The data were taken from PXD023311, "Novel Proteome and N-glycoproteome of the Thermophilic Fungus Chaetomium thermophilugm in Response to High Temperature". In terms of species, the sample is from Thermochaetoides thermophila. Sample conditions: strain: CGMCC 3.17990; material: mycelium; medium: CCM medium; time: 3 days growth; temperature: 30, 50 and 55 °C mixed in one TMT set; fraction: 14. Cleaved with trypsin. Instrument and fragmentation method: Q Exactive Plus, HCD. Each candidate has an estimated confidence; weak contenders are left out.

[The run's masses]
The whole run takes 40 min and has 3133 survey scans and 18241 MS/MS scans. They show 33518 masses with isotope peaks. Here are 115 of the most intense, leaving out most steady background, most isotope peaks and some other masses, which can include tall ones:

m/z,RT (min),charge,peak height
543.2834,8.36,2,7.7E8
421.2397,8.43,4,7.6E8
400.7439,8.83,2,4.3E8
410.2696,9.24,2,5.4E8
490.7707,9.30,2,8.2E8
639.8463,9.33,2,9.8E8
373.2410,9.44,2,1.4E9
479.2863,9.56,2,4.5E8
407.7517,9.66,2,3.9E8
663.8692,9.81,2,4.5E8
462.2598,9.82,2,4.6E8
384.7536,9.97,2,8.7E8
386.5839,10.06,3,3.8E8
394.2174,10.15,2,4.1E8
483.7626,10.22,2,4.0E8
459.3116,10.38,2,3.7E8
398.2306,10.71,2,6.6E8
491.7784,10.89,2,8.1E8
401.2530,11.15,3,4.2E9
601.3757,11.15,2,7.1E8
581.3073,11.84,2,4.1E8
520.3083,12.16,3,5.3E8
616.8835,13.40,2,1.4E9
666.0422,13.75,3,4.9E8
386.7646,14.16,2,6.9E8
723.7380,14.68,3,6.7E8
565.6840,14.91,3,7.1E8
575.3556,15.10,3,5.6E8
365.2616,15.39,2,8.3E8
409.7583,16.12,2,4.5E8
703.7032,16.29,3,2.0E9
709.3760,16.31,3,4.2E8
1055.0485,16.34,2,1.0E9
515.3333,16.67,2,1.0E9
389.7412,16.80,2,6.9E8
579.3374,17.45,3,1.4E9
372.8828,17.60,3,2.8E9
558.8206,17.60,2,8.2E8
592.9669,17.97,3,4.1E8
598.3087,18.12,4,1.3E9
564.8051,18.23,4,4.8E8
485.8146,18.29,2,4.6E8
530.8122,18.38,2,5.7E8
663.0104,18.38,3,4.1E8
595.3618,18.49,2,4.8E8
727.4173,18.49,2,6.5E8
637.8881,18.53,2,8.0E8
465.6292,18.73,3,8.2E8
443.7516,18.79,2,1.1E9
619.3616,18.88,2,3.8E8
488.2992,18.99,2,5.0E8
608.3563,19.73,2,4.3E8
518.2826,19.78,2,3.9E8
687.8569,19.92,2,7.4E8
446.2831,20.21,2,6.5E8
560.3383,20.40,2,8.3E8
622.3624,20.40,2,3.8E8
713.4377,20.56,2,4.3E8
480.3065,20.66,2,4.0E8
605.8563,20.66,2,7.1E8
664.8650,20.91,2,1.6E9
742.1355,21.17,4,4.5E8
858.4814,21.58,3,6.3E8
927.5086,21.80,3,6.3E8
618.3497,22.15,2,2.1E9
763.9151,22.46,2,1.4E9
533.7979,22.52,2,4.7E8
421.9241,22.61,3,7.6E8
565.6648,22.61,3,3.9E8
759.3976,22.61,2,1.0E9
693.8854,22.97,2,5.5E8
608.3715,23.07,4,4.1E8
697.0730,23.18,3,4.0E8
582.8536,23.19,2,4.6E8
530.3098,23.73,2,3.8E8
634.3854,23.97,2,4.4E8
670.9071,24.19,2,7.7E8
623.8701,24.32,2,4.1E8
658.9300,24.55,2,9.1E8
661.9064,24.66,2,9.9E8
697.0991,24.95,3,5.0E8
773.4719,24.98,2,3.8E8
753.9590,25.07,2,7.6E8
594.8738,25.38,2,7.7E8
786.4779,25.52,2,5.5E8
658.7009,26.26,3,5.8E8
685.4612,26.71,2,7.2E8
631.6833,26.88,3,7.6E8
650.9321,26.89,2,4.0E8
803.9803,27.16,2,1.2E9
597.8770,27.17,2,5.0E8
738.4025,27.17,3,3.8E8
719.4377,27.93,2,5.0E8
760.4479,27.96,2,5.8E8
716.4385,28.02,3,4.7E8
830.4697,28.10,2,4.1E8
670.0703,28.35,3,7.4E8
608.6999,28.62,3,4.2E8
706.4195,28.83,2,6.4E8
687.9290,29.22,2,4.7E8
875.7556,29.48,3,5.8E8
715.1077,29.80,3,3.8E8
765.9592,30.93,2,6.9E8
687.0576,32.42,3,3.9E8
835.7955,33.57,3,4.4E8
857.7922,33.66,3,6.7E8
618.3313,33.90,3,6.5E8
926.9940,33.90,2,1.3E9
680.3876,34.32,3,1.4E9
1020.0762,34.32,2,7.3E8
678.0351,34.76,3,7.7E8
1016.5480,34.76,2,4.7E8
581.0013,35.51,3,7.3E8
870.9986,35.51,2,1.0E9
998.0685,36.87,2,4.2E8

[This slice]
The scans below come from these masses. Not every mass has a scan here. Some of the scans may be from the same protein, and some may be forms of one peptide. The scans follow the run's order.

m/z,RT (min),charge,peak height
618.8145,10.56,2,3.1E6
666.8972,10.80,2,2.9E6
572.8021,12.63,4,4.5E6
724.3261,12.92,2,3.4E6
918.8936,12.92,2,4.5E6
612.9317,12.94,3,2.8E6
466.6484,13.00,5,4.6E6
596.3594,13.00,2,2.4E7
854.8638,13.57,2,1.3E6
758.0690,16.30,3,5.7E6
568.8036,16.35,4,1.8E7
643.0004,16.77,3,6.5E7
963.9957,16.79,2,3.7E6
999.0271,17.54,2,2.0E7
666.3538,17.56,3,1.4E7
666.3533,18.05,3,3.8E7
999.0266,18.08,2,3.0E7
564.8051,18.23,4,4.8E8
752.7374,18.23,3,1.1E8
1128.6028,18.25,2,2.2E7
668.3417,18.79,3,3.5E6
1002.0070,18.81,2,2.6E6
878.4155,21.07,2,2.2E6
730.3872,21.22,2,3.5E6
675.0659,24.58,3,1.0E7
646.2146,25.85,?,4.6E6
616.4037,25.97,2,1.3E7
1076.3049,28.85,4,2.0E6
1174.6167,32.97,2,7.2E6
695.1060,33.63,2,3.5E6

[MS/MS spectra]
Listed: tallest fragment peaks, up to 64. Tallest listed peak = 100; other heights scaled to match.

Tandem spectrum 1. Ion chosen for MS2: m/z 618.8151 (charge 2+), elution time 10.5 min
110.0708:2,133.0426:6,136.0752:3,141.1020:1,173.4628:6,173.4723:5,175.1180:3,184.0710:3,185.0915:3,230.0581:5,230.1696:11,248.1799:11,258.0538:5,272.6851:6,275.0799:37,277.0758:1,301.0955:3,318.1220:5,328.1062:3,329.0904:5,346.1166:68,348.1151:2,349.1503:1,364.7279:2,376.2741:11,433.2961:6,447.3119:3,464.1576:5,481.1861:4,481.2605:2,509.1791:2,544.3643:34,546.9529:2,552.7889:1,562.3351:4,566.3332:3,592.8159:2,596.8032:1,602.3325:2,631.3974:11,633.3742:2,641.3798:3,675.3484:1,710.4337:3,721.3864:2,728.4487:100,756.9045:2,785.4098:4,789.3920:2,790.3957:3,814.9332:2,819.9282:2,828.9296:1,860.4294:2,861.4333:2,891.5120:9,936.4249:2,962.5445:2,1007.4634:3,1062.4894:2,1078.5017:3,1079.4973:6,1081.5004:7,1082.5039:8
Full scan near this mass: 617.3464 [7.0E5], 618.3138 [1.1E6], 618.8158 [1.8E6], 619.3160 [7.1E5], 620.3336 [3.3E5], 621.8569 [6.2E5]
Peak identities:
728.4487,y5
346.1166,b3
275.0799,b2
544.3643,y3
376.2741,y1
230.1696,cleaved tag
631.3974,y4
891.5120,y6
133.0426,a1
329.0904,b3-NH3
318.1220,a3
258.0538,b2-NH3
481.1861,a4
447.3119,y2
136.0752,immonium Y
710.4337,y5-H2O
185.0915,PS internal
328.1062,b3-H2O
962.5445,y7
364.7279,y5++
509.1791,b4
349.1503,NAY internal
Proposed peptide: C(+57.02)NAYPSPAK(+229.16)
Confidence: 0.99
From: lytic cellulose monooxygenase (C4-dehydrogenating) (CTHT_0022130, G0S408, Chaetomium thermophilum)

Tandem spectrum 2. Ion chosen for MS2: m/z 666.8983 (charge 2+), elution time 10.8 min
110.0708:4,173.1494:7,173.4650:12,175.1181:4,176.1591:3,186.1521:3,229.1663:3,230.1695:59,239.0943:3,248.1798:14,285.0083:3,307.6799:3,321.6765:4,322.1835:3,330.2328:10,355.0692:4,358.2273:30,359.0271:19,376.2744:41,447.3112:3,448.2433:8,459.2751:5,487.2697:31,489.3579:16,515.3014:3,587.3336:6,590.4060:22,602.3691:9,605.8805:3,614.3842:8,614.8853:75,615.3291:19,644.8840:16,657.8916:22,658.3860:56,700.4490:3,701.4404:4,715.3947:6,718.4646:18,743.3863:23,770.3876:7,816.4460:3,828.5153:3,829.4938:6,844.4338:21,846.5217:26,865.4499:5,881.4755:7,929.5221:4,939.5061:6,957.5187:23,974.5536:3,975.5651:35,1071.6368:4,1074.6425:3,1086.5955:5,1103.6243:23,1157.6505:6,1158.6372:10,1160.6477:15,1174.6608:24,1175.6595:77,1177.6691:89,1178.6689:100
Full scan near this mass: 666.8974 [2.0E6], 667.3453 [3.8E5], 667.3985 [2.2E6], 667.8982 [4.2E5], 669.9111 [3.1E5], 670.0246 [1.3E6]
Peak identities:
230.1695,cleaved tag
658.3860,parent-NH3++
376.2744,y1
975.5651,y6
487.2697,b2
358.2273,b1
846.5217,y5
743.3863,b4
957.5187,b6
657.8916,parent-H2O++
590.4060,y3
844.4338,b5
615.3291,b3
718.4646,y4
489.3579,y2
330.2328,a1
829.4938,y5-NH3
587.3336,a3
715.3947,a4
939.5061,b6-H2O
459.2751,a2
929.5221,a6
701.4404,y4-NH3
828.5153,y5-H2O
700.4490,y4-H2O
Proposed peptide: (+229.16)-QEQQTLK(+229.16)
Confidence: 0.99
From: PSP proline-rich domain-containing protein (CTHT_0006280, G0RYD3, Chaetomium thermophilum)

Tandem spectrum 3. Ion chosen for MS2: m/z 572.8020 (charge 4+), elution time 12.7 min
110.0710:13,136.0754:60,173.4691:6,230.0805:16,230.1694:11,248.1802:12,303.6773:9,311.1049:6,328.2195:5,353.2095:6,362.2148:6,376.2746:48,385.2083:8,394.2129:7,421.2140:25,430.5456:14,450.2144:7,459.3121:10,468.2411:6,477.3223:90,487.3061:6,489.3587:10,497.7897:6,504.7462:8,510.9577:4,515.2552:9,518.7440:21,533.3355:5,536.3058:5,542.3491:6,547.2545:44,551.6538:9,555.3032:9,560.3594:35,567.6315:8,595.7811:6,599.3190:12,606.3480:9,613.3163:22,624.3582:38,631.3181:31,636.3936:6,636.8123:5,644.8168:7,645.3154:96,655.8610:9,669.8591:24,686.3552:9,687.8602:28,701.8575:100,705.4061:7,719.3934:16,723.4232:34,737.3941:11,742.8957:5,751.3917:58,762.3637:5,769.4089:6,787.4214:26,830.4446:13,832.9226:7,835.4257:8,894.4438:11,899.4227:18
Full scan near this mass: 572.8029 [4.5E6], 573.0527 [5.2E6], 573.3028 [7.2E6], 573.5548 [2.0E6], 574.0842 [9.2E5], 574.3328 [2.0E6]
Peak identities:
701.8575,b12++
645.3154,b11++
477.3223,y2
136.0754,immonium Y
751.3917,b13++
376.2746,y1
547.2545,b9++
624.3582,y3
560.3594,y3-CH4SO
723.4232,y4-CH4SO
787.4214,y4
518.7440,b8++
899.4227,b7
430.5456,b11+++
110.0710,immonium H
230.1694,cleaved tag
459.3121,y2-H2O
606.3480,y3-H2O
303.6773,y3-H2O++
385.2083,y4-H2O++
835.4257,b7-CH4SO
394.2129,y4++
832.9226,b14++
450.2144,b7++
769.4089,y4-H2O
595.7811,b10++
362.2148,y4-CH4SO++
468.2411,b12+++
311.1049,YM(+15.99) internal
762.3637,b6
Proposed peptide: (+229.16)-EAM(+15.99)GGAHHGPVLVYM(+15.99)TK(+229.16)
Confidence: 0.99
From: lytic cellulose monooxygenase (C4-dehydrogenating) (CTHT_0022130, G0S408, Chaetomium thermophilum)

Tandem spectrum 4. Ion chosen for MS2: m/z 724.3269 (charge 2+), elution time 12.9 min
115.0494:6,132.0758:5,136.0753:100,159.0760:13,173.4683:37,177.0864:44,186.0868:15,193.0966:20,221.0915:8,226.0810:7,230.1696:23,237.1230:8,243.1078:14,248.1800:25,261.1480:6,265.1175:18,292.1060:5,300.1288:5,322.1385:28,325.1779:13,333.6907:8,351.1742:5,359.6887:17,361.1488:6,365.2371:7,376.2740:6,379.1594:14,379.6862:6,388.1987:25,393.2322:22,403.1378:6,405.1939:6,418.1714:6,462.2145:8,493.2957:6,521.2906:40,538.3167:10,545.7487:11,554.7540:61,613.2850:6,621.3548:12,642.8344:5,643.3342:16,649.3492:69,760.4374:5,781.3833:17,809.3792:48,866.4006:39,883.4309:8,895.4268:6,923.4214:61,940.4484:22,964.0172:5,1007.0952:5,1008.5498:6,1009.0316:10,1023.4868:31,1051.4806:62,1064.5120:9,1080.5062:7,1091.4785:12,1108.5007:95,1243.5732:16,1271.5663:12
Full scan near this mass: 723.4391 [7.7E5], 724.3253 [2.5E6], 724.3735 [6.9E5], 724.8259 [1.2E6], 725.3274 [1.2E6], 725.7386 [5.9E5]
Peak identities:
136.0753,immonium Y
1108.5007,b8
649.3492,b3
1051.4806,b7
923.4214,b6
809.3792,b4
177.0864,y2
521.2906,b2
866.4006,b5
1023.4868,a7
322.1385,y3-H2O
230.1696,cleaved tag
393.2322,b1
193.0966,GY-CO internal
265.1175,YT internal
781.3833,a4
1243.5732,a9
186.0868,GQ internal
379.1594,y4-H2O
243.1078,GGQ internal
159.0760,y2-H2O
1091.4785,b8-NH3
621.3548,a3
1271.5663,b9
221.0915,GY internal
237.1230,YT-CO internal
365.2371,a1
1080.5062,a8
403.1378,QC(+57.02)GG internal
895.4268,a6
115.0494,GG internal
493.2957,a2
300.1288,GGQG internal
Proposed peptide: (+229.16)-YQQC(+57.02)GGQGYTG
Confidence: 0.99
From: lytic cellulose monooxygenase (C4-dehydrogenating) (CTHT_0022130, G0S408, Chaetomium thermophilum)

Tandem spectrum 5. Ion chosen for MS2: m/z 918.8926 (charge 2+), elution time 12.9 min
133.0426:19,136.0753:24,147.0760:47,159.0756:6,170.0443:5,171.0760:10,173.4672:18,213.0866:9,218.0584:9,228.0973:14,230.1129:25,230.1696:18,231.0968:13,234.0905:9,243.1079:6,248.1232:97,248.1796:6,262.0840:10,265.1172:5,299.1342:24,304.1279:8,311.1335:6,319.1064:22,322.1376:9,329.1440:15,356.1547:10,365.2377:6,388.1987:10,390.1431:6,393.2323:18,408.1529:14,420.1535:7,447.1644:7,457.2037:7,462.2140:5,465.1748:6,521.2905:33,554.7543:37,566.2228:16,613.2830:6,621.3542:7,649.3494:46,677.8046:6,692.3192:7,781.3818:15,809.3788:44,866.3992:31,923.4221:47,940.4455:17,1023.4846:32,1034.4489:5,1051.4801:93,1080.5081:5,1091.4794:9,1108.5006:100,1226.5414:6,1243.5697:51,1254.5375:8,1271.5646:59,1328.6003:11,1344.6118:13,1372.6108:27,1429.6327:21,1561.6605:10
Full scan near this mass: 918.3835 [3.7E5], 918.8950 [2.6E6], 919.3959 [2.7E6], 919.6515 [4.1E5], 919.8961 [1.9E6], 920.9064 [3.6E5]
Against scan 4, the neutral mass is about 389.13 Da heavier. The two peak together, so the shorter may have broken off the longer in the ion source. The peaks in common include scan 4's b2, b3, b4, b5, b6, b7, b8 and b9. Shifted by that mass: that scan's y2 to 566.2228 (y5 here).
Peak identities:
1108.5006,b8
248.1232,y2
1051.4801,b7
1271.5646,b9
1243.5697,a9
147.0760,y1
923.4221,b6
649.3494,b3
809.3788,b4
521.2905,b2
1023.4846,a7
866.3992,b5
1372.6108,b10
230.1129,y2-H2O
136.0753,immonium Y
319.1064,TGC(+57.02) internal
1429.6327,b11
133.0426,immonium C(cam)
393.2323,b1
230.1696,cleaved tag
566.2228,y5
781.3818,a4
408.1529,y3
231.0968,y2-NH3
1344.6118,a10
262.0840,C(+57.02)T internal
218.0584,C(+57.02)G internal
234.0905,C(+57.02)T-CO internal
322.1376,GYT internal
1091.4794,b8-NH3
1254.5375,b9-NH3
304.1279,GYT-H2O internal
621.3542,a3
420.1535,TGC(+57.02)T internal
447.1644,y4-H2O
159.0756,TG internal
390.1431,y3-H2O
365.2377,a1
465.1748,y4
243.1079,GGQ internal
265.1172,YT internal
1080.5081,a8
1034.4489,b7-NH3
Proposed peptide: (+229.16)-YQQC(+57.02)GGQGYTGC(+57.02)TQ
Confidence: 0.99
From: lytic cellulose monooxygenase (C4-dehydrogenating) (CTHT_0022130, G0S408, Chaetomium thermophilum)

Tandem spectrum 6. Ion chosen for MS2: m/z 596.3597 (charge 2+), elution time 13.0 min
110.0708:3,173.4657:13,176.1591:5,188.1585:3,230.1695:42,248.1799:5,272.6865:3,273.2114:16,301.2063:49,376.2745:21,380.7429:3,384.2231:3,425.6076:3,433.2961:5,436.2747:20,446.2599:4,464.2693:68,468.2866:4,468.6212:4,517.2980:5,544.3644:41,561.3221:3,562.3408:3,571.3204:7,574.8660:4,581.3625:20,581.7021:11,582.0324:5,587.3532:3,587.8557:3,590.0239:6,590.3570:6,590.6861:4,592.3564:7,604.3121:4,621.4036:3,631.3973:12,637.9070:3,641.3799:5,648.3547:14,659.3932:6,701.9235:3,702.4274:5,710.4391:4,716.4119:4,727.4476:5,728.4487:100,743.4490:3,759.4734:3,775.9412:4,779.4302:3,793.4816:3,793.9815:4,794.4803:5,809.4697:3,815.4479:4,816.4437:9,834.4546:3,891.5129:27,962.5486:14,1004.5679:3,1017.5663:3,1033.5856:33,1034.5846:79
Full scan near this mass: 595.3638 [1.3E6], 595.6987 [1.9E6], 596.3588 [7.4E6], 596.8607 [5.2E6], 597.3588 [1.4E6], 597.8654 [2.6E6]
Relative to scan 1, the neutral mass is about 44.91 Da lighter. The peaks in common include scan 1's y1, y3, y4, y5 and y6. Moved by the same mass: scan 1's b3 to 301.2063 (b1 here), b4 to 464.2693 (b2 here).
Peak identities:
728.4487,y5
464.2693,b2
301.2063,b1
230.1695,cleaved tag
544.3644,y3
891.5129,y6
376.2745,y1
436.2747,a2
273.2114,a1
648.3547,b4
631.3973,y4
816.4437,b6
446.2599,y6++
710.4391,y5-H2O
561.3221,b3
587.8557,parent-H2O++ M+1
587.3532,parent-H2O++
Proposed peptide: (+229.16)-AYPSPAK(+229.16)
Confidence: 0.95
From: lytic cellulose monooxygenase (C4-dehydrogenating) (CTHT_0022130, G0S408, Chaetomium thermophilum)

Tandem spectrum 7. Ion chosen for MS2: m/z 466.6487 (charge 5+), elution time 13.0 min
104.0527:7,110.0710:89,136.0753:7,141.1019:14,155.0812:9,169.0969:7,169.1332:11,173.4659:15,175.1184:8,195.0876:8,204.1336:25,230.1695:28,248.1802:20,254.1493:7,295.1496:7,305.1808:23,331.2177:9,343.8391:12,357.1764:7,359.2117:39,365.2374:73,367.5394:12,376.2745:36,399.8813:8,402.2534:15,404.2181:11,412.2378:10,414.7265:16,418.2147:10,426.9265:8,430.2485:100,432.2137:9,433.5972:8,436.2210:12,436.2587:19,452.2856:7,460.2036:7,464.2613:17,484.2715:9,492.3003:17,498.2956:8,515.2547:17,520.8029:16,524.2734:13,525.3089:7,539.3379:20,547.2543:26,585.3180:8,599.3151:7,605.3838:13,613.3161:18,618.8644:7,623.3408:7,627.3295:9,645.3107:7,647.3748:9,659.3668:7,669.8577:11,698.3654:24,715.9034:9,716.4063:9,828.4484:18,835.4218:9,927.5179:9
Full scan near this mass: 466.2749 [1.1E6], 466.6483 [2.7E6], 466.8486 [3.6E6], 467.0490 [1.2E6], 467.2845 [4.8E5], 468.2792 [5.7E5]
Relative to scan 3, this peptide measures about 41.03 Da heavier. Shared peaks include scan 3's b9++, b11++ and y1. Moved by the same mass, divided by the ion's charge: that scan's y4 to 828.4484, y4++ to 414.7265.
Peak identities:
430.2485,b2
110.0710,immonium H
359.2117,b1
376.2745,y1
230.1695,cleaved tag
547.2543,b9++
698.3654,b6-CH4SO
828.4484,y4
464.2613,y5++
520.8029,y6++
414.7265,y4++
402.2534,a2
412.2378,b2-H2O
927.5179,y5
331.2177,a1
835.4218,b7-CH4SO
647.3748,y9++
627.3295,b5-CH4SO
716.4063,y10++ M+1
155.0812,GP internal
715.9034,y10++
195.0876,HG internal
136.0753,immonium Y
254.1493,GPV internal
104.0527,immonium M
645.3107,b11++
618.8644,y8++
Proposed peptide: (+229.16)-EAM(+15.99)GGAHHGPVLVYM(+57.02)TK(+229.16)
Confidence: 0.75
From: lytic cellulose monooxygenase (C4-dehydrogenating) (CTHT_0022130, G0S408, Chaetomium thermophilum), if the peptide is right

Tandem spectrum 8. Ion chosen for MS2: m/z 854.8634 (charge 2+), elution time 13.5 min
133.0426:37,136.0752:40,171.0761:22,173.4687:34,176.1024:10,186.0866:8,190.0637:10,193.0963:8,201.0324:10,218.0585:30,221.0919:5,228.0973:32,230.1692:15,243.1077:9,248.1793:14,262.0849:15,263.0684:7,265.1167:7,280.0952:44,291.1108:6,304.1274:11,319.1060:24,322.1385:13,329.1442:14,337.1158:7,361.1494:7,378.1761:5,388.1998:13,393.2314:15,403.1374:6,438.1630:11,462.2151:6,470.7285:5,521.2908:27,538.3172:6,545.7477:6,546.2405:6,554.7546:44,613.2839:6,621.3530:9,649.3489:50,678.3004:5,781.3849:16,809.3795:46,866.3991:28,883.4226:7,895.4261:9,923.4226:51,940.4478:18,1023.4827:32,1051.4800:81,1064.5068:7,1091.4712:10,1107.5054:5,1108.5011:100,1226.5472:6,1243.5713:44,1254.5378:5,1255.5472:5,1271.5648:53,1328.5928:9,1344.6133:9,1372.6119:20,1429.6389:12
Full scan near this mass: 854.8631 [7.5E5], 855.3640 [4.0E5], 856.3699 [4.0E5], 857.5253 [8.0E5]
Against scan 5, this peptide measures about 128.06 Da lighter. Recurring here: scan 5's b4, b5, b6, b7, b8, b9, b10 and b11. Moved by the same mass: that scan's y3 to 280.0952 (y2 here), y4 to 337.1158 (y3 here), y5 to 438.1630 (y4 here).
Peak identities:
1108.5011,b8
1051.4800,b7
1271.5648,b9
923.4226,b6
649.3489,b3
809.3795,b4
1243.5713,a9
280.0952,y2
136.0752,immonium Y
133.0426,immonium C(cam)
1023.4827,a7
218.0585,C(+57.02)G internal
866.3991,b5
521.2908,b2
319.1060,y3-H2O
1372.6119,b10
781.3849,a4
230.1692,cleaved tag
393.2314,b1
262.0849,y2-H2O
322.1385,GYT internal
1429.6389,b11
438.1630,y4
304.1274,GYT-H2O internal
190.0637,C(+57.02)G-CO internal
1091.4712,b8-NH3
243.1077,GGQ internal
895.4261,a6
621.3530,a3
1344.6133,a10
193.0963,GY-CO internal
186.0866,GQ internal
337.1158,y3
265.1167,YT internal
403.1374,QC(+57.02)GG internal
221.0919,GY internal
1255.5472,b9-NH3 M+1
1254.5378,b9-NH3
Proposed peptide: (+229.16)-YQQC(+57.02)GGQGYTGC(+57.02)T
Confidence: 0.99
From: lytic cellulose monooxygenase (C4-dehydrogenating) (CTHT_0022130, G0S408, Chaetomium thermophilum)

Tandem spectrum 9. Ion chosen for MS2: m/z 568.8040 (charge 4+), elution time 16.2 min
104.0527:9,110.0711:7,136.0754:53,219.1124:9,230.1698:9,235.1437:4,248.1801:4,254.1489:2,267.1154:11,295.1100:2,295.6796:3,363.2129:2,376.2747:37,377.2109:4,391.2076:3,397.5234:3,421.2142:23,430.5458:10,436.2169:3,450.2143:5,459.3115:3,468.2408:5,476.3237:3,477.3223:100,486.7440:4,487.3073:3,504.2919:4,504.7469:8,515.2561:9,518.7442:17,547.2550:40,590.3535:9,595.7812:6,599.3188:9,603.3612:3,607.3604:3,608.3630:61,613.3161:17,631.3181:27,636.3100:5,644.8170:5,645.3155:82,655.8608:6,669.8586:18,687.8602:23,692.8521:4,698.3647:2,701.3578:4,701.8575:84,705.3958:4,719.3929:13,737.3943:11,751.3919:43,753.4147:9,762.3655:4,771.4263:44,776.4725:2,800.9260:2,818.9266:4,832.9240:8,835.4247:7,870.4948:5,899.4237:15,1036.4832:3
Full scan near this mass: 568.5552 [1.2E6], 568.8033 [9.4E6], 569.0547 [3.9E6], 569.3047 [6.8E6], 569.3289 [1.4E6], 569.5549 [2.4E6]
Against scan 3, this peptide measures about 15.99 Da lighter. The peaks in common include that scan's b11++, b11+++, b12++, b12+++, b13++, b14++, y1 and y2. Moved by the same mass: scan 3's y3 to 608.3630, y4 to 771.4263.
Peak identities:
477.3223,y2
701.8575,b12++
645.3155,b11++
608.3630,y3
136.0754,immonium Y
771.4263,y4
751.3919,b13++
547.2550,b9++
376.2747,y1
518.7442,b8++
899.4237,b7
267.1154,YM-CO internal
430.5458,b11+++
590.3535,y8++
230.1698,cleaved tag
104.0527,immonium M
753.4147,y4-H2O
832.9240,b14++
110.0711,immonium H
835.4247,b7-CH4SO
595.7812,b10++
450.2143,b7++
468.2408,b12+++
870.4948,y5
636.3100,b11-H2O++
377.2109,y4-H2O++
762.3655,b6
692.8521,b12-H2O++
1036.4832,b8
295.6796,y3-H2O++
459.3115,y2-H2O
397.5234,b10+++
391.2076,HGPV internal
295.1100,YM internal
254.1489,GPV internal
698.3647,b6-CH4SO
Proposed peptide: (+229.16)-EAM(+15.99)GGAHHGPVLVYMTK(+229.16)
Confidence: 0.99
From: lytic cellulose monooxygenase (C4-dehydrogenating) (CTHT_0022130, G0S408, Chaetomium thermophilum)

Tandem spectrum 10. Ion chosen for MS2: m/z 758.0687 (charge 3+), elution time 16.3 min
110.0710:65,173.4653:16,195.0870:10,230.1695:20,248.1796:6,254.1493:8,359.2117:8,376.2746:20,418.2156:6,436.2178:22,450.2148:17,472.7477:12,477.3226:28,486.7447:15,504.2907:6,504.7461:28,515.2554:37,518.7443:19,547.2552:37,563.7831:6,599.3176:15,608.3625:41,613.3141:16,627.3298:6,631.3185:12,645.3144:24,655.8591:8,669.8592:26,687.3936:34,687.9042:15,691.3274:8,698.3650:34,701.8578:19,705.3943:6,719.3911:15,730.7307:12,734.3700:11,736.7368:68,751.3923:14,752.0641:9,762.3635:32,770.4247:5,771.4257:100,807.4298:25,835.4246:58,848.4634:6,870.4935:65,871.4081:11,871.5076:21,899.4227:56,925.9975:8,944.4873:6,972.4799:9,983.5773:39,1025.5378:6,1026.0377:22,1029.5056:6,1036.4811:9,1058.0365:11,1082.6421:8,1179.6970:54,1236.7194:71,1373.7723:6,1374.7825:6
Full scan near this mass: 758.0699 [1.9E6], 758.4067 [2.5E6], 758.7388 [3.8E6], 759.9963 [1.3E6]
The same neutral mass as scan 9, in a different charge state and at about the same time. The peaks in common include scan 9's b11++, b12++, b13++, y1, y2, y3, y4 and y5.
Peak identities:
771.4257,y4
1236.7194,y9
736.7368,parent-CH4SO+++
110.0710,immonium H
870.4935,y5
835.4246,b7-CH4SO
899.4227,b7
1179.6970,y8
608.3625,y3
983.5773,y6
547.2552,b9++
698.3650,b6-CH4SO
687.3936,y10++
762.3635,b6
477.3226,y2
645.3144,b11++
376.2746,y1
230.1695,cleaved tag
701.8578,b12++
518.7443,b8++
450.2148,b7++
751.3923,b13++
734.3700,a6
195.0870,HG internal
972.4799,b8-CH4SO
752.0641,parent-H2O+++
1036.4811,b8
1082.6421,y7
691.3274,b5
254.1493,GPV internal
359.2117,b1
1029.5056,b9-CH4SO
627.3298,b5-CH4SO
1374.7825,y10 M+1
848.4634,y14++
1373.7723,y10
Proposed peptide: (+229.16)-EAM(+15.99)GGAHHGPVLVYMTK(+229.16)
Confidence: 0.99
From: lytic cellulose monooxygenase (C4-dehydrogenating) (CTHT_0022130, G0S408, Chaetomium thermophilum)

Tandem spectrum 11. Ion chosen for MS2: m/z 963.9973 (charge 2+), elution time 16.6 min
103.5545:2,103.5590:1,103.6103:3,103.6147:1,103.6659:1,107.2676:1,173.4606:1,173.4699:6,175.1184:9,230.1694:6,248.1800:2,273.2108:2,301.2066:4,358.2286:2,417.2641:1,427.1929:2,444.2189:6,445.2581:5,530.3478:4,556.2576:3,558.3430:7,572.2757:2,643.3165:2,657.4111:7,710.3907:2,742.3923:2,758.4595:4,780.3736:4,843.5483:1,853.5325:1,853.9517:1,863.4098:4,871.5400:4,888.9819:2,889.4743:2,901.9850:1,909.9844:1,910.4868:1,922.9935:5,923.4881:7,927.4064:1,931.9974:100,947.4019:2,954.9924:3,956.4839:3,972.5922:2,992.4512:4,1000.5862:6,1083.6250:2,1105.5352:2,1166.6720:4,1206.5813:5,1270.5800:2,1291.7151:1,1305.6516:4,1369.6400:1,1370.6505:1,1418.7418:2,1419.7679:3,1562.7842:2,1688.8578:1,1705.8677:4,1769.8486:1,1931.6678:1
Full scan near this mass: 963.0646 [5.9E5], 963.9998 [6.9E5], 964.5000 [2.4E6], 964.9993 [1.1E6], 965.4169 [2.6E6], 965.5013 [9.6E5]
Peak identities:
931.9974,parent-CH4SO++
175.1184,y1
558.3430,b4
657.4111,b5
444.2189,y4
1000.5862,b8
230.1694,cleaved tag
445.2581,b3
1206.5813,y11-CH4SO
1305.6516,y12-CH4SO
780.3736,y7
301.2066,b1
871.5400,b7
863.4098,y8-CH4SO
530.3478,a4
992.4512,y9-CH4SO
758.4595,b6
1419.7679,b12-CH4SO
954.9924,parent-H2O++
427.1929,y4-NH3
273.2108,a1
1083.6250,b9-CH4SO
1562.7842,y15-CH4SO
358.2286,b2
1270.5800,y11
1105.5352,y10-CH4SO
643.3165,y6
742.3923,b12++
1418.7418,y13-CH4SO
572.2757,y5
972.5922,a8
927.4064,y8
853.5325,b7-H2O
1291.7151,b11-CH4SO
417.2641,a3
843.5483,a7
1370.6505,y12 M+1
1369.6400,y12
Proposed peptide: (+229.16)-AGSIVTIEM(+15.99)HAQPGDR
Confidence: 0.99
From: lytic cellulose monooxygenase (C4-dehydrogenating) (CTHT_0022130, G0S408, Chaetomium thermophilum)

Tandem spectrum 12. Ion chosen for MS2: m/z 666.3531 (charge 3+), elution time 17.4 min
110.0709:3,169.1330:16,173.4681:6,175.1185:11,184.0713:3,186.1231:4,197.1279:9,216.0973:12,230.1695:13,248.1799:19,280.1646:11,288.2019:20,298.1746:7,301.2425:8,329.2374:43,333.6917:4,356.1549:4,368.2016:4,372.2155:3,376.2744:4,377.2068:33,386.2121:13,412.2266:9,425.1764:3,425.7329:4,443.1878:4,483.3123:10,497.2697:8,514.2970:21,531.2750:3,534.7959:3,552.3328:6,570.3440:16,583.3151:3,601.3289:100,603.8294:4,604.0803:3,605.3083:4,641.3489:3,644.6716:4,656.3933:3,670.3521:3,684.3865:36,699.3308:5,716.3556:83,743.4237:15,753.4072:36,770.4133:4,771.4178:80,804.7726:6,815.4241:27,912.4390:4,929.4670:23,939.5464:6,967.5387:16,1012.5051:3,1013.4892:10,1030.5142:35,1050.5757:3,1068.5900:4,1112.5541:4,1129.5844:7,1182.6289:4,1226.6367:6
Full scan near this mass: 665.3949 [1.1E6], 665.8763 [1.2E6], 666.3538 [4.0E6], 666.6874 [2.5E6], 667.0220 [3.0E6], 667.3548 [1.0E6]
Peak identities:
601.3289,y5
716.3556,y6
771.4178,b6
329.2374,b1
753.4072,b6-H2O
684.3865,b5
1030.5142,y9
815.4241,y7
929.4670,y8
514.2970,y4
288.2019,y2
169.1330,PV-CO internal
967.5387,b8
570.3440,b4
743.4237,a6
230.1695,cleaved tag
216.0973,TN internal
175.1185,y1
280.1646,PVT-H2O internal
1013.4892,y9-NH3
483.3123,b3
197.1279,PV internal
301.2425,a1
497.2697,y4-NH3
298.1746,PVT internal
1129.5844,y10
939.5464,a8
1226.6367,y11
552.3328,b4-H2O
699.3308,y6-NH3
912.4390,y8-NH3
605.3083,y11-NH3++
1068.5900,b9
356.1549,PGSN internal
1112.5541,y10-NH3
1182.6289,b10
443.1878,PGSNS internal
1050.5757,b9-H2O
656.3933,a5
583.3151,y5-H2O
1012.5051,y9-H2O
Proposed peptide: (+229.16)-VPGSNSPVTNVN(+0.98)SPEIR
Confidence: 0.99
From: lytic cellulose monooxygenase (C4-dehydrogenating) (CTHT_0022130, G0S408, Chaetomium thermophilum)

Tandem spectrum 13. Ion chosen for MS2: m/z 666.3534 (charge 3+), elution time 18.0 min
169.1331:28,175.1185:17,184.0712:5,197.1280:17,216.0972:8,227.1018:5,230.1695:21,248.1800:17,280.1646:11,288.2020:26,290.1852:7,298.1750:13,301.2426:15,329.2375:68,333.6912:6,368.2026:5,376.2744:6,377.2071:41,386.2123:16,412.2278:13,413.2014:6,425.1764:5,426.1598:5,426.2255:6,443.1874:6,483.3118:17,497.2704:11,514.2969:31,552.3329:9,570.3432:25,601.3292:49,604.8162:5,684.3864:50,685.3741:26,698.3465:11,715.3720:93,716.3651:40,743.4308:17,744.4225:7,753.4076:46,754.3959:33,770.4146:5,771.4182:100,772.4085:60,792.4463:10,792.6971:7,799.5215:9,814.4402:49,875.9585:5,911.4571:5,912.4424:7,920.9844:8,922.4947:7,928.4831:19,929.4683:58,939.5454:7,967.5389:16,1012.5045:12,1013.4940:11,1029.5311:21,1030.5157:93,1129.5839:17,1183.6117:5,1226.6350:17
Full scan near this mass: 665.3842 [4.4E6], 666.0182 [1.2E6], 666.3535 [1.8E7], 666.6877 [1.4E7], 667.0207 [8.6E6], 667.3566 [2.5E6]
Same precursor as scan 12. A modification may sit on another residue here, which would move the fragments between the two sites. Shared peaks include scan 12's y1, y2, y4, y5, y8, y9, y10 and y11.
Peak identities:
771.4182,b6
1030.5157,y9
715.3720,y6
329.2375,b1
929.4683,y8
684.3864,b5
814.4402,y7
601.3292,y5
753.4076,b6-H2O
754.3959,b6-NH3
514.2969,y4
169.1331,PV-CO internal
288.2020,y2
570.3432,b4
230.1695,cleaved tag
197.1280,PV internal
1129.5839,y10
483.3118,b3
1226.6350,y11
175.1185,y1
967.5389,b8
301.2426,a1
298.1750,PVT internal
1012.5045,y9-H2O
497.2704,y4-NH3
698.3465,y6-NH3
1013.4940,y9-NH3
280.1646,PVT-H2O internal
552.3329,b4-H2O
939.5454,a8
912.4424,y8-NH3
413.2014,PVTN(+0.98) internal
443.1874,PGSNS internal
1183.6117,b10
911.4571,y8-H2O
604.8162,y11-H2O++
227.1018,PE internal
Proposed peptide: (+229.16)-VPGSNSPVTN(+0.98)VNSPEIR
Confidence: 0.95
From: lytic cellulose monooxygenase (C4-dehydrogenating) (CTHT_0022130, G0S408, Chaetomium thermophilum)

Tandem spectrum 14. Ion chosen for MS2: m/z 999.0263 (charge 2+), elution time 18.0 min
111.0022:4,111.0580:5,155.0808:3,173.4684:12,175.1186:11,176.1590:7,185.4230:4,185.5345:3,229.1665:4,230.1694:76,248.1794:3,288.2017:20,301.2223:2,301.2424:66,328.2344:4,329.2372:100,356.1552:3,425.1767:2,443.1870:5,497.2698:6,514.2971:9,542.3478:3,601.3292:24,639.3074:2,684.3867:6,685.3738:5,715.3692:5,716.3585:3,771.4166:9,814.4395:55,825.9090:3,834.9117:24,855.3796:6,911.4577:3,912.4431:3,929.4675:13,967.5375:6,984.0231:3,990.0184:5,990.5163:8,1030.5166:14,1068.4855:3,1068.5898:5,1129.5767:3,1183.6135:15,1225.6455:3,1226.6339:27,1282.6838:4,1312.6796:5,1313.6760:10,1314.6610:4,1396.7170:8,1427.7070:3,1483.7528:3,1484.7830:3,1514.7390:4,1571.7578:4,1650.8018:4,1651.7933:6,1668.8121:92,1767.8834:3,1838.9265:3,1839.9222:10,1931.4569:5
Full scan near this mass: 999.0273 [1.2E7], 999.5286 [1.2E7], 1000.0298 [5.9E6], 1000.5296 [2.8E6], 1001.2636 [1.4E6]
The same neutral mass as scan 13, at another charge and at about the same time. Recurring here: that scan's y4, y5, y6, y7, y8, y9, y10 and y11.
Peak identities:
329.2372,b1
1668.8121,y16
230.1694,cleaved tag
301.2424,a1
814.4395,y7
1226.6339,y11
601.3292,y5
834.9117,y16++
288.2017,y2
1183.6135,b10
1030.5166,y9
929.4675,y8
175.1186,y1
1313.6760,y12
514.2971,y4
771.4166,b6
990.5163,parent-NH3++
1396.7170,b12
967.5375,b8
497.2698,y4-NH3
684.3867,b5
1651.7933,y16-NH3
443.1870,PGSNS internal
715.3692,y6
1068.5898,b9
990.0184,parent-H2O++
1282.6838,b11
1514.7390,y14
1571.7578,y15
1650.8018,y16-H2O
912.4431,y8-NH3
1427.7070,y13
911.4577,y8-H2O
825.9090,y16-H2O++
155.0808,PG internal
1129.5767,y10
1483.7528,b13
356.1552,PGSN internal
Proposed peptide: (+229.16)-VPGSNSPVTN(+0.98)VNSPEIR
Confidence: 0.99
From: lytic cellulose monooxygenase (C4-dehydrogenating) (CTHT_0022130, G0S408, Chaetomium thermophilum)

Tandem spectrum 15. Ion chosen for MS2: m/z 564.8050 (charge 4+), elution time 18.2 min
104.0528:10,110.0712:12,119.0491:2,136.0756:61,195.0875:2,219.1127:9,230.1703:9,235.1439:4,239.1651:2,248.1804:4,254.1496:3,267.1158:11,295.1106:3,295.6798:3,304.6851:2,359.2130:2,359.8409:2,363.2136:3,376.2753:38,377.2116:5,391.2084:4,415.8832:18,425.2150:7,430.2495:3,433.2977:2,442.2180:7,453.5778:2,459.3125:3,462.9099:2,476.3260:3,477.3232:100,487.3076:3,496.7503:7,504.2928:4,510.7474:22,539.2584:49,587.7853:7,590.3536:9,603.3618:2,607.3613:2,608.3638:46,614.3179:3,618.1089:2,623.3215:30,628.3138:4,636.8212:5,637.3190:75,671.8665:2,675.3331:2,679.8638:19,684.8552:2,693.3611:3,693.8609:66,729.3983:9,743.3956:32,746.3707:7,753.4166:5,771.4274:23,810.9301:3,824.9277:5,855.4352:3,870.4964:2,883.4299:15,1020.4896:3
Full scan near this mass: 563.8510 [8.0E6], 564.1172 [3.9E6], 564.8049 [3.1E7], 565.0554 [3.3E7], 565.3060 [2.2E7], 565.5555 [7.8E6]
Relative to scan 10, this peptide measures about 15.99 Da lighter. Recurring here: that scan's b1, y1, y2, y3, y4 and y5. Moved by the same mass, divided by the ion's charge: scan 10's b5 to 675.3331, b6 to 746.3707, b7 to 883.4299, b7++ to 442.2180, b8 to 1020.4896.
Peak identities:
477.3232,y2
637.3190,b11++
693.8609,b12++
136.0756,immonium Y
539.2584,b9++
608.3638,y3
376.2753,y1
743.3956,b13++
771.4274,y4
510.7474,b8++
883.4299,b7
110.0712,immonium H
267.1158,YM-CO internal
104.0528,immonium M
230.1703,cleaved tag
590.3536,y8++
746.3707,b6
587.7853,b10++
425.2150,b11+++
442.2180,b7++
753.4166,y4-H2O
824.9277,b14++
377.2116,y4-H2O++
628.3138,b11-H2O++
391.2084,HGPV internal
295.6798,y3-H2O++
430.2495,b2
459.3125,y2-H2O
855.4352,a7
295.1106,YM internal
1020.4896,b8
254.1496,GPV internal
239.1651,y2++
684.8552,b12-H2O++
304.6851,y3++
675.3331,b5
462.9099,b12+++
359.2130,b1
195.0875,HG internal
870.4964,y5
359.8409,b9+++
Proposed peptide: (+229.16)-EAMGGAHHGPVLVYMTK(+229.16)
Confidence: 0.99
From: lytic cellulose monooxygenase (C4-dehydrogenating) (CTHT_0022130, G0S408, Chaetomium thermophilum)

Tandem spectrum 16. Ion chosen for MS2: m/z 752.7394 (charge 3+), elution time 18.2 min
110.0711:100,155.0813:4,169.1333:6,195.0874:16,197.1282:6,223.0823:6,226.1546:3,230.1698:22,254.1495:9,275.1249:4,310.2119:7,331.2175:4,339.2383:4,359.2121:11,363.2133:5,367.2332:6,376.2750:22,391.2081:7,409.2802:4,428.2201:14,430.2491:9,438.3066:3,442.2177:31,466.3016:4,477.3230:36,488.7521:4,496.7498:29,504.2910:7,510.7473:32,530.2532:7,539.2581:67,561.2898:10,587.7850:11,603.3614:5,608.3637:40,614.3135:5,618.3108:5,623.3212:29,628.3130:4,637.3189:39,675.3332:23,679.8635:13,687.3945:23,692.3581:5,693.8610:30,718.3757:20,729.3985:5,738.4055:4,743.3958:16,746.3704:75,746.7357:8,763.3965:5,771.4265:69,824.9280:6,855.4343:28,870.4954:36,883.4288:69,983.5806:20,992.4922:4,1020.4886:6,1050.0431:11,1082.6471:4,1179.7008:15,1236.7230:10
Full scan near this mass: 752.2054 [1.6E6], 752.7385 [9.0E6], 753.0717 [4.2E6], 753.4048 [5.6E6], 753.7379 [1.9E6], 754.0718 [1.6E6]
Same neutral mass as scan 15, in a different charge state and at about the same time. Shared peaks include that scan's b12++, b13++, b14++, y1, y2, y3, y4 and y5.
Peak identities:
110.0711,immonium H
746.3704,b6
883.4288,b7
771.4265,y4
539.2581,b9++
608.3637,y3
637.3189,b11++
477.3230,y2
870.4954,y5
510.7473,b8++
442.2177,b7++
693.8610,b12++
855.4343,a7
687.3945,y10++
675.3332,b5
230.1698,cleaved tag
376.2750,y1
983.5806,y6
718.3757,a6
743.3958,b13++
195.0874,HG internal
1179.7008,y8
587.7850,b10++
359.2121,b1
1236.7230,y9
561.2898,b3
430.2491,b2
254.1495,GPV internal
746.7357,parent-H2O+++
310.2119,PVL internal
391.2081,HGPV internal
530.2532,b9-H2O++
197.1282,PV internal
1020.4886,b8
824.9280,b14++
367.2332,GPVL internal
169.1333,PV-CO internal
618.3108,b4
628.3130,b11-H2O++
155.0813,GP internal
992.4922,a8
275.1249,HH internal
1082.6471,y7
409.2802,PVLV internal
331.2175,a1
Proposed peptide: (+229.16)-EAMGGAHHGPVLVYMTK(+229.16)
Confidence: 0.99
From: lytic cellulose monooxygenase (C4-dehydrogenating) (CTHT_0022130, G0S408, Chaetomium thermophilum)

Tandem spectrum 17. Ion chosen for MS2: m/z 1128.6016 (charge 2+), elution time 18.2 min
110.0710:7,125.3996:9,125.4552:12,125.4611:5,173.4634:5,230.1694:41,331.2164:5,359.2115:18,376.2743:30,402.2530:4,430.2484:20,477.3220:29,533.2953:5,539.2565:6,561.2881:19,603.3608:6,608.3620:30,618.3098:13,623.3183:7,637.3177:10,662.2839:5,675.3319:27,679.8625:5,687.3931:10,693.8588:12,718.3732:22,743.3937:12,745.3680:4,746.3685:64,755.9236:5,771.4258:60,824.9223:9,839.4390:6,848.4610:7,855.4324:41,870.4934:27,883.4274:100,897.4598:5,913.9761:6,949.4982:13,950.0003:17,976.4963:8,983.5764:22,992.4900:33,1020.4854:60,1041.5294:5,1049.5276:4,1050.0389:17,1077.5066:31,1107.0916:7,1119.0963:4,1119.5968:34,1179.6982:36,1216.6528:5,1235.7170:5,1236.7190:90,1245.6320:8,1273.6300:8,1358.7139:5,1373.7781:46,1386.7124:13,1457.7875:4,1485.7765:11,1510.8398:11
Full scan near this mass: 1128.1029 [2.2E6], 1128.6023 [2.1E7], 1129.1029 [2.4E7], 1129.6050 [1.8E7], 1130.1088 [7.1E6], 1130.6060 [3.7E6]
The same neutral mass as scan 15, at another charge and at about the same time. Recurring here: that scan's b12++, b13++, b14++, y1, y2, y3, y4 and y5.
Peak identities:
883.4274,b7
1236.7190,y9
746.3685,b6
771.4258,y4
1020.4854,b8
1373.7781,y10
855.4324,a7
230.1694,cleaved tag
1179.6982,y8
1119.5968,parent-H2O++
992.4900,a8
1077.5066,b9
608.3620,y3
376.2743,y1
477.3220,y2
675.3319,b5
870.4934,y5
983.5764,y6
718.3732,a6
430.2484,b2
561.2881,b3
359.2115,b1
950.0003,y16++ M+1
949.4982,y16++
618.3098,b4
1386.7124,b12
743.3937,b13++
693.8588,b12++
1510.8398,y11
1485.7765,b13
687.3931,y10++
637.3177,b11++
824.9223,b14++
1273.6300,b11
1245.6320,a11
848.4610,y14++
110.0710,immonium H
539.2565,b9++
913.9761,y15++
755.9236,y11++
331.2164,a1
1358.7139,a12
533.2953,a3
402.2530,a2
1457.7875,a13
Proposed peptide: (+229.16)-EAMGGAHHGPVLVYMTK(+229.16)
Confidence: 0.99
From: lytic cellulose monooxygenase (C4-dehydrogenating) (CTHT_0022130, G0S408, Chaetomium thermophilum)

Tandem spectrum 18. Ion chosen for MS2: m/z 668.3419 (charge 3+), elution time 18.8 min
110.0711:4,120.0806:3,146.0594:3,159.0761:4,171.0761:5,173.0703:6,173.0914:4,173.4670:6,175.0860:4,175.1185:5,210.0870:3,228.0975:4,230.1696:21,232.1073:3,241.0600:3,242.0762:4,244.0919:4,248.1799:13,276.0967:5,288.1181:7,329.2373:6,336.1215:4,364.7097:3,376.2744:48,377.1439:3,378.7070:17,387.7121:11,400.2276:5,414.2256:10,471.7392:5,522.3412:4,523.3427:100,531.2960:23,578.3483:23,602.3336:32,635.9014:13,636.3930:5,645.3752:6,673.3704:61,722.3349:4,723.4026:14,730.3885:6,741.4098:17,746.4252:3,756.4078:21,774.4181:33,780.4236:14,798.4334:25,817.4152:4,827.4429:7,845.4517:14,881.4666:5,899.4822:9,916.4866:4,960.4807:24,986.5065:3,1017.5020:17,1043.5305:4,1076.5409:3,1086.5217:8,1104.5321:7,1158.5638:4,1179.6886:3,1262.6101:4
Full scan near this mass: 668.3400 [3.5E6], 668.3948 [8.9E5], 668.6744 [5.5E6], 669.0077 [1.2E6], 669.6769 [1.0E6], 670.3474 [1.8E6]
Peak identities:
523.3427,y2
673.3704,b5
376.2744,y1
774.4181,b6
602.3336,b4
798.4334,y4
960.4807,b8
531.2960,b3
230.1696,cleaved tag
756.4078,b6-H2O
1017.5020,b9
741.4098,y3
845.4517,b7
723.4026,y3-H2O
780.4236,y4-H2O
899.4822,y5
1086.5217,b10-H2O
288.1181,TAD internal
827.4429,b7-H2O
1104.5321,b10
329.2373,b1
645.3752,a5
276.0967,GW(+31.99) internal
881.4666,y5-H2O
1158.5638,y8
1043.5305,y7
173.0914,AT internal
1262.6101,b12
159.0761,TG internal
244.0919,ADG internal
377.1439,TGW(+31.99) internal
1076.5409,a10
120.0806,immonium F
986.5065,y6
746.4252,a6
Proposed peptide: (+229.16)-VSDAATADGSTGW(+31.99)FK(+229.16)
Confidence: 0.90
From: lytic cellulose monooxygenase (C4-dehydrogenating) (CTHT_0022130, G0S408, Chaetomium thermophilum)

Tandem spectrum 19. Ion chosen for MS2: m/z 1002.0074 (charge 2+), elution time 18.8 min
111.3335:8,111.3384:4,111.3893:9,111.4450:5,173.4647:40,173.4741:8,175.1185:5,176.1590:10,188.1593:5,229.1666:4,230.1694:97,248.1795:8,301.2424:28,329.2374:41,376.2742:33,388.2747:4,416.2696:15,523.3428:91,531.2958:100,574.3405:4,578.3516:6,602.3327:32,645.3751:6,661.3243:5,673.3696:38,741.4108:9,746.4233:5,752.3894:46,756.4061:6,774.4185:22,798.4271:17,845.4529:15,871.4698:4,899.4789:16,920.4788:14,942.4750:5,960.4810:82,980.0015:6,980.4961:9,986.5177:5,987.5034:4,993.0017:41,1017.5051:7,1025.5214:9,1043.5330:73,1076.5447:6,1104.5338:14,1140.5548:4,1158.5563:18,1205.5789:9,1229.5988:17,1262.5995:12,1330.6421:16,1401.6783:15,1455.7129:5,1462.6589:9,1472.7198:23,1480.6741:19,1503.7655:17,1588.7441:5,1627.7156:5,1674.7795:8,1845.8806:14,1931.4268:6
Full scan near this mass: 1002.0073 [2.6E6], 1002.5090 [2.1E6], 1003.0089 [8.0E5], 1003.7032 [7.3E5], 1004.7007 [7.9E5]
Same neutral mass as scan 18, in a different charge state and at about the same time. Shared peaks include scan 18's y1, y2, y3, y4, y5, y6, y7 and y8.
Peak identities:
531.2958,b3
230.1694,cleaved tag
523.3428,y2
960.4810,b8
1043.5330,y7
993.0017,parent-H2O++
329.2374,b1
673.3696,b5
376.2742,y1
602.3327,b4
301.2424,a1
1472.7198,y12
774.4185,b6
1480.6741,b13
1158.5563,y8
1229.5988,y9
798.4271,y4
899.4789,y5
1330.6421,y10
845.4529,b7
1401.6783,y11
416.2696,b2
1104.5338,b10
1262.5995,b12
1025.5214,y7-H2O
1205.5789,b11
1462.6589,b13-H2O
741.4108,y3
1674.7795,y14
1017.5051,b9
1076.5447,a10
645.3751,a5
756.4061,b6-H2O
986.5177,y6
746.4233,a6
942.4750,b8-H2O
574.3405,a4
1140.5548,y8-H2O
388.2747,a2
Proposed peptide: (+229.16)-VSDAATADGSTGW(+31.99)FK(+229.16)
Confidence: 0.90
From: lytic cellulose monooxygenase (C4-dehydrogenating) (CTHT_0022130, G0S408, Chaetomium thermophilum)

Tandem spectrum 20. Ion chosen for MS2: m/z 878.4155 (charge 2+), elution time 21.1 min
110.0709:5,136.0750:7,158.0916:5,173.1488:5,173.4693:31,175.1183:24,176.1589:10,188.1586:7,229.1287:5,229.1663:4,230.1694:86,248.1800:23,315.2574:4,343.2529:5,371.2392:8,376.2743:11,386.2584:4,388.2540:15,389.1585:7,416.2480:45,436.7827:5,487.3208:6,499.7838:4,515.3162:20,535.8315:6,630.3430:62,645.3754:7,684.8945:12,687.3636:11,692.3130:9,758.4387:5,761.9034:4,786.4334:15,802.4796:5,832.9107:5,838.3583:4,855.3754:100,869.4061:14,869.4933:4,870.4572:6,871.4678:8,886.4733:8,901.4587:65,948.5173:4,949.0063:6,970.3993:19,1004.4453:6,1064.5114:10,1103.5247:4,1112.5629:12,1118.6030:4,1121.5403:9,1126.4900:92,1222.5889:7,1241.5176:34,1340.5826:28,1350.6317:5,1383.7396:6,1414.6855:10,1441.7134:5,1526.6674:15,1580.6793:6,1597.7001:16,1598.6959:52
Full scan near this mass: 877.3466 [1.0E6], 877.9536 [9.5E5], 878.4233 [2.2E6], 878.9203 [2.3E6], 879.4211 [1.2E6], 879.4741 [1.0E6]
Peak identities:
855.3754,y7
1126.4900,y10
230.1694,cleaved tag
901.4587,b6
630.3430,b3
416.2480,b1
1241.5176,y11
1340.5826,y12
175.1183,y1
515.3162,b2
970.3993,y8
388.2540,a1
786.4334,b5
869.4061,parent-H2O++
687.3636,b4
1064.5114,b7
692.3130,y6
1121.5403,b8
136.0750,immonium Y
389.1585,y3-NH3
1222.5889,b9
487.3208,a2
158.0916,y1-NH3
229.1287,y2-NH3
758.4387,a5
1103.5247,b8-H2O
Proposed peptide: (+229.16)-WVDGVDYGTQC(+57.02)AR
Confidence: 0.99
From: lytic cellulose monooxygenase (C4-dehydrogenating) (CTHT_0022130, G0S408, Chaetomium thermophilum)

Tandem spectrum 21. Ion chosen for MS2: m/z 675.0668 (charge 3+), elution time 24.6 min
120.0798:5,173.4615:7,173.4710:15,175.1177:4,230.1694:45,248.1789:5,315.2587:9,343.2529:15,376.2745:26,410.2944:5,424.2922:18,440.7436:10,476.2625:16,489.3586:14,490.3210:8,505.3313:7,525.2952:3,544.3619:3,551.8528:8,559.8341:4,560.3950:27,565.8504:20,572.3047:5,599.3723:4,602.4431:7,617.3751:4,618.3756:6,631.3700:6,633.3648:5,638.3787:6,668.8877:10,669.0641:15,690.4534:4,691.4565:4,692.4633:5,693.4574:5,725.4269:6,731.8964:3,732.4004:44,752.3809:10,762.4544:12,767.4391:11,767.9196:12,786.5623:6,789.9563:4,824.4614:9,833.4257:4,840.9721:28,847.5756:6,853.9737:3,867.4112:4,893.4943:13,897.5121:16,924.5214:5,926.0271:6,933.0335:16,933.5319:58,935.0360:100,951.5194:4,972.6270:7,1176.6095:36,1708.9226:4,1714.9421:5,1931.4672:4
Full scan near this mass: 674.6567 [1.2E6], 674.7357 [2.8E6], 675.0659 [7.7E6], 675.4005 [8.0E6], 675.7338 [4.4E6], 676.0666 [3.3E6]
Peak identities:
230.1694,cleaved tag
732.4004,b9++
1176.6095,y9
840.9721,y11++
560.3950,y3
376.2745,y1
565.8504,b6++
424.2922,b3++
343.2529,b1
669.0641,parent-H2O+++
489.3586,y2
893.4943,y6
762.4544,y5
767.9196,b10++
767.4391,y10++
315.2587,a1
824.4614,b11++
490.3210,b2
505.3313,FK(+229.16) internal
847.5756,b3
631.3700,b7++
120.0798,immonium F
Proposed peptide: (+229.16)-IFK(+229.16)PGEMSDALK(+229.16)
Confidence: 0.99
From: PSP proline-rich domain-containing protein (CTHT_0006280, G0RYD3, Chaetomium thermophilum)

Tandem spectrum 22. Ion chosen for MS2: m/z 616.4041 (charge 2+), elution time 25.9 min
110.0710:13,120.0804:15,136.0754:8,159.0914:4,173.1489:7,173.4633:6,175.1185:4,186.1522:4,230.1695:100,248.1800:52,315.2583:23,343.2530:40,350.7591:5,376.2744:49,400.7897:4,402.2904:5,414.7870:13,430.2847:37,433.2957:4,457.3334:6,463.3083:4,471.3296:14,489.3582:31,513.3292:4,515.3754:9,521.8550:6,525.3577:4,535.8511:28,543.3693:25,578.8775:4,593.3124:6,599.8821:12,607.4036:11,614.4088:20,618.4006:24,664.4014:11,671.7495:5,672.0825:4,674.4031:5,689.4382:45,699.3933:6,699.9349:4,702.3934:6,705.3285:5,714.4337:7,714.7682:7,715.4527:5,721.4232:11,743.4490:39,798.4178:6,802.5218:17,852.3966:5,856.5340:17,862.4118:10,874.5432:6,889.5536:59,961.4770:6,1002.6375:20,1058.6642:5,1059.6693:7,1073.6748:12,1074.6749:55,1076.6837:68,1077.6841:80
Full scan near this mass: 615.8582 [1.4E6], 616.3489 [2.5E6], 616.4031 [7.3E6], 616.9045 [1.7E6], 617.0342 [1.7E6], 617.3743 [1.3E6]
Peak identities:
230.1695,cleaved tag
889.5536,y6
376.2744,y1
689.4382,y4
343.2530,b1
743.4490,b5
430.2847,b2
489.3582,y2
543.3693,b3
618.4006,y3
315.2583,a1
614.4088,b4
802.5218,y5
856.5340,b6
607.4036,parent-H2O++
515.3754,a3
715.4527,a5
402.2904,a2
525.3577,b3-H2O
Proposed peptide: (+229.16)-LSIAELK(+229.16)
Confidence: 0.99
From: PSP proline-rich domain-containing protein (CTHT_0006280, G0RYD3, Chaetomium thermophilum)

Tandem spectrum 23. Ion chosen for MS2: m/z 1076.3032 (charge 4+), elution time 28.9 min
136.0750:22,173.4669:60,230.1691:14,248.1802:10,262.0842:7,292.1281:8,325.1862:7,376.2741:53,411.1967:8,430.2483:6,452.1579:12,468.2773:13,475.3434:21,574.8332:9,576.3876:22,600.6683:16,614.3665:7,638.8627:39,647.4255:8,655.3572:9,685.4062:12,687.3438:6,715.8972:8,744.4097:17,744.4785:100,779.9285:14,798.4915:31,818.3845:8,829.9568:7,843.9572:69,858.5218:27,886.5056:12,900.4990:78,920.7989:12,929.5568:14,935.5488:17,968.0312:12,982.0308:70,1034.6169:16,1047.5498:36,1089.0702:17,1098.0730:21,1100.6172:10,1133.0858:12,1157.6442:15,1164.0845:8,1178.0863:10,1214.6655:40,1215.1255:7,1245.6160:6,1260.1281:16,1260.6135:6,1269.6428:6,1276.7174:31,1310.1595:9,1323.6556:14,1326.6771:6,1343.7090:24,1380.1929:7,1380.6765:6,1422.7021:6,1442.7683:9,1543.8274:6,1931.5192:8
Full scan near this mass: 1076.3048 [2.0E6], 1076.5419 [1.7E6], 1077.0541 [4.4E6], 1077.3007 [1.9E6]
Peak identities:
744.4785,y5
900.4990,b17++
982.0308,b18++
843.9572,b16++
376.2741,y1
1214.6655,y11
638.8627,b11++
1047.5498,b19++
798.4915,b6
1276.7174,b11
858.5218,y6
1343.7090,y12
136.0750,immonium Y
576.3876,y3
475.3434,y2
1098.0730,b20++
935.5488,b7
1089.0702,b20-H2O++
744.4097,b14++
1034.6169,b8
1157.6442,y10
929.5568,y7
779.9285,b15++
1323.6556,b23++
230.1691,cleaved tag
468.2773,b7++
452.1579,C(+57.02)YQ internal
685.4062,b5
1100.6172,y9
1178.0863,b21++
574.8332,b10++
1442.7683,y13
292.1281,YQ internal
647.4255,y4
411.1967,PGGAQ internal
715.8972,b13++
1380.1929,b24++
614.3665,b4
262.0842,TC(+57.02) internal
1543.8274,y14
1326.6771,y12-NH3
430.2483,b2
Proposed peptide: (+229.16)-AEAIALHVGGQPGGAQLYMTC(+57.02)YQLTVEGGGNANPATVK(+229.16)
Confidence: 0.99
From: lytic cellulose monooxygenase (C4-dehydrogenating) (CTHT_0022130, G0S408, Chaetomium thermophilum)

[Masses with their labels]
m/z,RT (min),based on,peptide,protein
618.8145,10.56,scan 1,C(+57.02)NAYPSPAK(+229.16),lytic cellulose monooxygenase (C4-dehydrogenating) (G0S408)
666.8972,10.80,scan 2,(+229.16)-QEQQTLK(+229.16),PSP proline-rich domain-containing protein (G0RYD3)
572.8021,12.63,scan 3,(+229.16)-EAM(+15.99)GGAHHGPVLVYM(+15.99)TK(+229.16),lytic cellulose monooxygenase (C4-dehydrogenating) (G0S408)
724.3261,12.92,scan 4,(+229.16)-YQQC(+57.02)GGQGYTG,lytic cellulose monooxygenase (C4-dehydrogenating) (G0S408)
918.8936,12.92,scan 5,(+229.16)-YQQC(+57.02)GGQGYTGC(+57.02)TQ,lytic cellulose monooxygenase (C4-dehydrogenating) (G0S408)
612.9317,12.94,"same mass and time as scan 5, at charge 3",(+229.16)-YQQC(+57.02)GGQGYTGC(+57.02)TQ,lytic cellulose monooxygenase (C4-dehydrogenating) (G0S408)
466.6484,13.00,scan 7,(+229.16)-EAM(+15.99)GGAHHGPVLVYM(+57.02)TK(+229.16) (uncertain),"lytic cellulose monooxygenase (C4-dehydrogenating) (G0S408), if the peptide is right"
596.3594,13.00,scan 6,(+229.16)-AYPSPAK(+229.16),lytic cellulose monooxygenase (C4-dehydrogenating) (G0S408)
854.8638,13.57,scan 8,(+229.16)-YQQC(+57.02)GGQGYTGC(+57.02)T,lytic cellulose monooxygenase (C4-dehydrogenating) (G0S408)
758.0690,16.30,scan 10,(+229.16)-EAM(+15.99)GGAHHGPVLVYMTK(+229.16),lytic cellulose monooxygenase (C4-dehydrogenating) (G0S408)
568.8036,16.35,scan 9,(+229.16)-EAM(+15.99)GGAHHGPVLVYMTK(+229.16),lytic cellulose monooxygenase (C4-dehydrogenating) (G0S408)
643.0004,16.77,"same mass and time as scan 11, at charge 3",(+229.16)-AGSIVTIEM(+15.99)HAQPGDR,lytic cellulose monooxygenase (C4-dehydrogenating) (G0S408)
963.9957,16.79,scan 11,(+229.16)-AGSIVTIEM(+15.99)HAQPGDR,lytic cellulose monooxygenase (C4-dehydrogenating) (G0S408)
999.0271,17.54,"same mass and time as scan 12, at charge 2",(+229.16)-VPGSNSPVTNVN(+0.98)SPEIR,lytic cellulose monooxygenase (C4-dehydrogenating) (G0S408)
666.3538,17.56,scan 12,(+229.16)-VPGSNSPVTNVN(+0.98)SPEIR,lytic cellulose monooxygenase (C4-dehydrogenating) (G0S408)
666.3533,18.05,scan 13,(+229.16)-VPGSNSPVTN(+0.98)VNSPEIR,lytic cellulose monooxygenase (C4-dehydrogenating) (G0S408)
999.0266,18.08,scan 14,(+229.16)-VPGSNSPVTN(+0.98)VNSPEIR,lytic cellulose monooxygenase (C4-dehydrogenating) (G0S408)
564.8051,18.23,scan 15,(+229.16)-EAMGGAHHGPVLVYMTK(+229.16),lytic cellulose monooxygenase (C4-dehydrogenating) (G0S408)
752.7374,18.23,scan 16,(+229.16)-EAMGGAHHGPVLVYMTK(+229.16),lytic cellulose monooxygenase (C4-dehydrogenating) (G0S408)
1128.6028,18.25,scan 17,(+229.16)-EAMGGAHHGPVLVYMTK(+229.16),lytic cellulose monooxygenase (C4-dehydrogenating) (G0S408)
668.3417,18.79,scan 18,(+229.16)-VSDAATADGSTGW(+31.99)FK(+229.16),lytic cellulose monooxygenase (C4-dehydrogenating) (G0S408)
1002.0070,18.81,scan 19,(+229.16)-VSDAATADGSTGW(+31.99)FK(+229.16),lytic cellulose monooxygenase (C4-dehydrogenating) (G0S408)
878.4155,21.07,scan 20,(+229.16)-WVDGVDYGTQC(+57.02)AR,lytic cellulose monooxygenase (C4-dehydrogenating) (G0S408)
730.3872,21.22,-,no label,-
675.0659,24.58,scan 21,(+229.16)-IFK(+229.16)PGEMSDALK(+229.16),PSP proline-rich domain-containing protein (G0RYD3)
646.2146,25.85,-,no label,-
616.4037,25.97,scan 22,(+229.16)-LSIAELK(+229.16),PSP proline-rich domain-containing protein (G0RYD3)
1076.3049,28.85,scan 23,(+229.16)-AEAIALHVGGQPGGAQLYMTC(+57.02)YQLTVEGGGNANPATVK(+229.16),lytic cellulose monooxygenase (C4-dehydrogenating) (G0S408)
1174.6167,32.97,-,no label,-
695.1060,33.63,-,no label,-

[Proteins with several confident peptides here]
- Scans 1, 3, 4, 5, 6, 8, 9, 10, 11, 12, 13, 14, 15, 16, 17, 18, 19, 20 and 23: 11 peptides of lytic cellulose monooxygenase (C4-dehydrogenating) (CTHT_0022130, G0S408, Chaetomium thermophilum). These scans cover residues 27-65, 72-87, 92-123, 172-209 and 290-303 of its 322 residues. Scan 7 may belong here too.
- Scans 2, 21 and 22: 3 peptides of PSP proline-rich domain-containing protein (CTHT_0006280, G0RYD3, Chaetomium thermophilum). These scans cover residues 139-145, 223-229 and 282-293 of its 591 residues.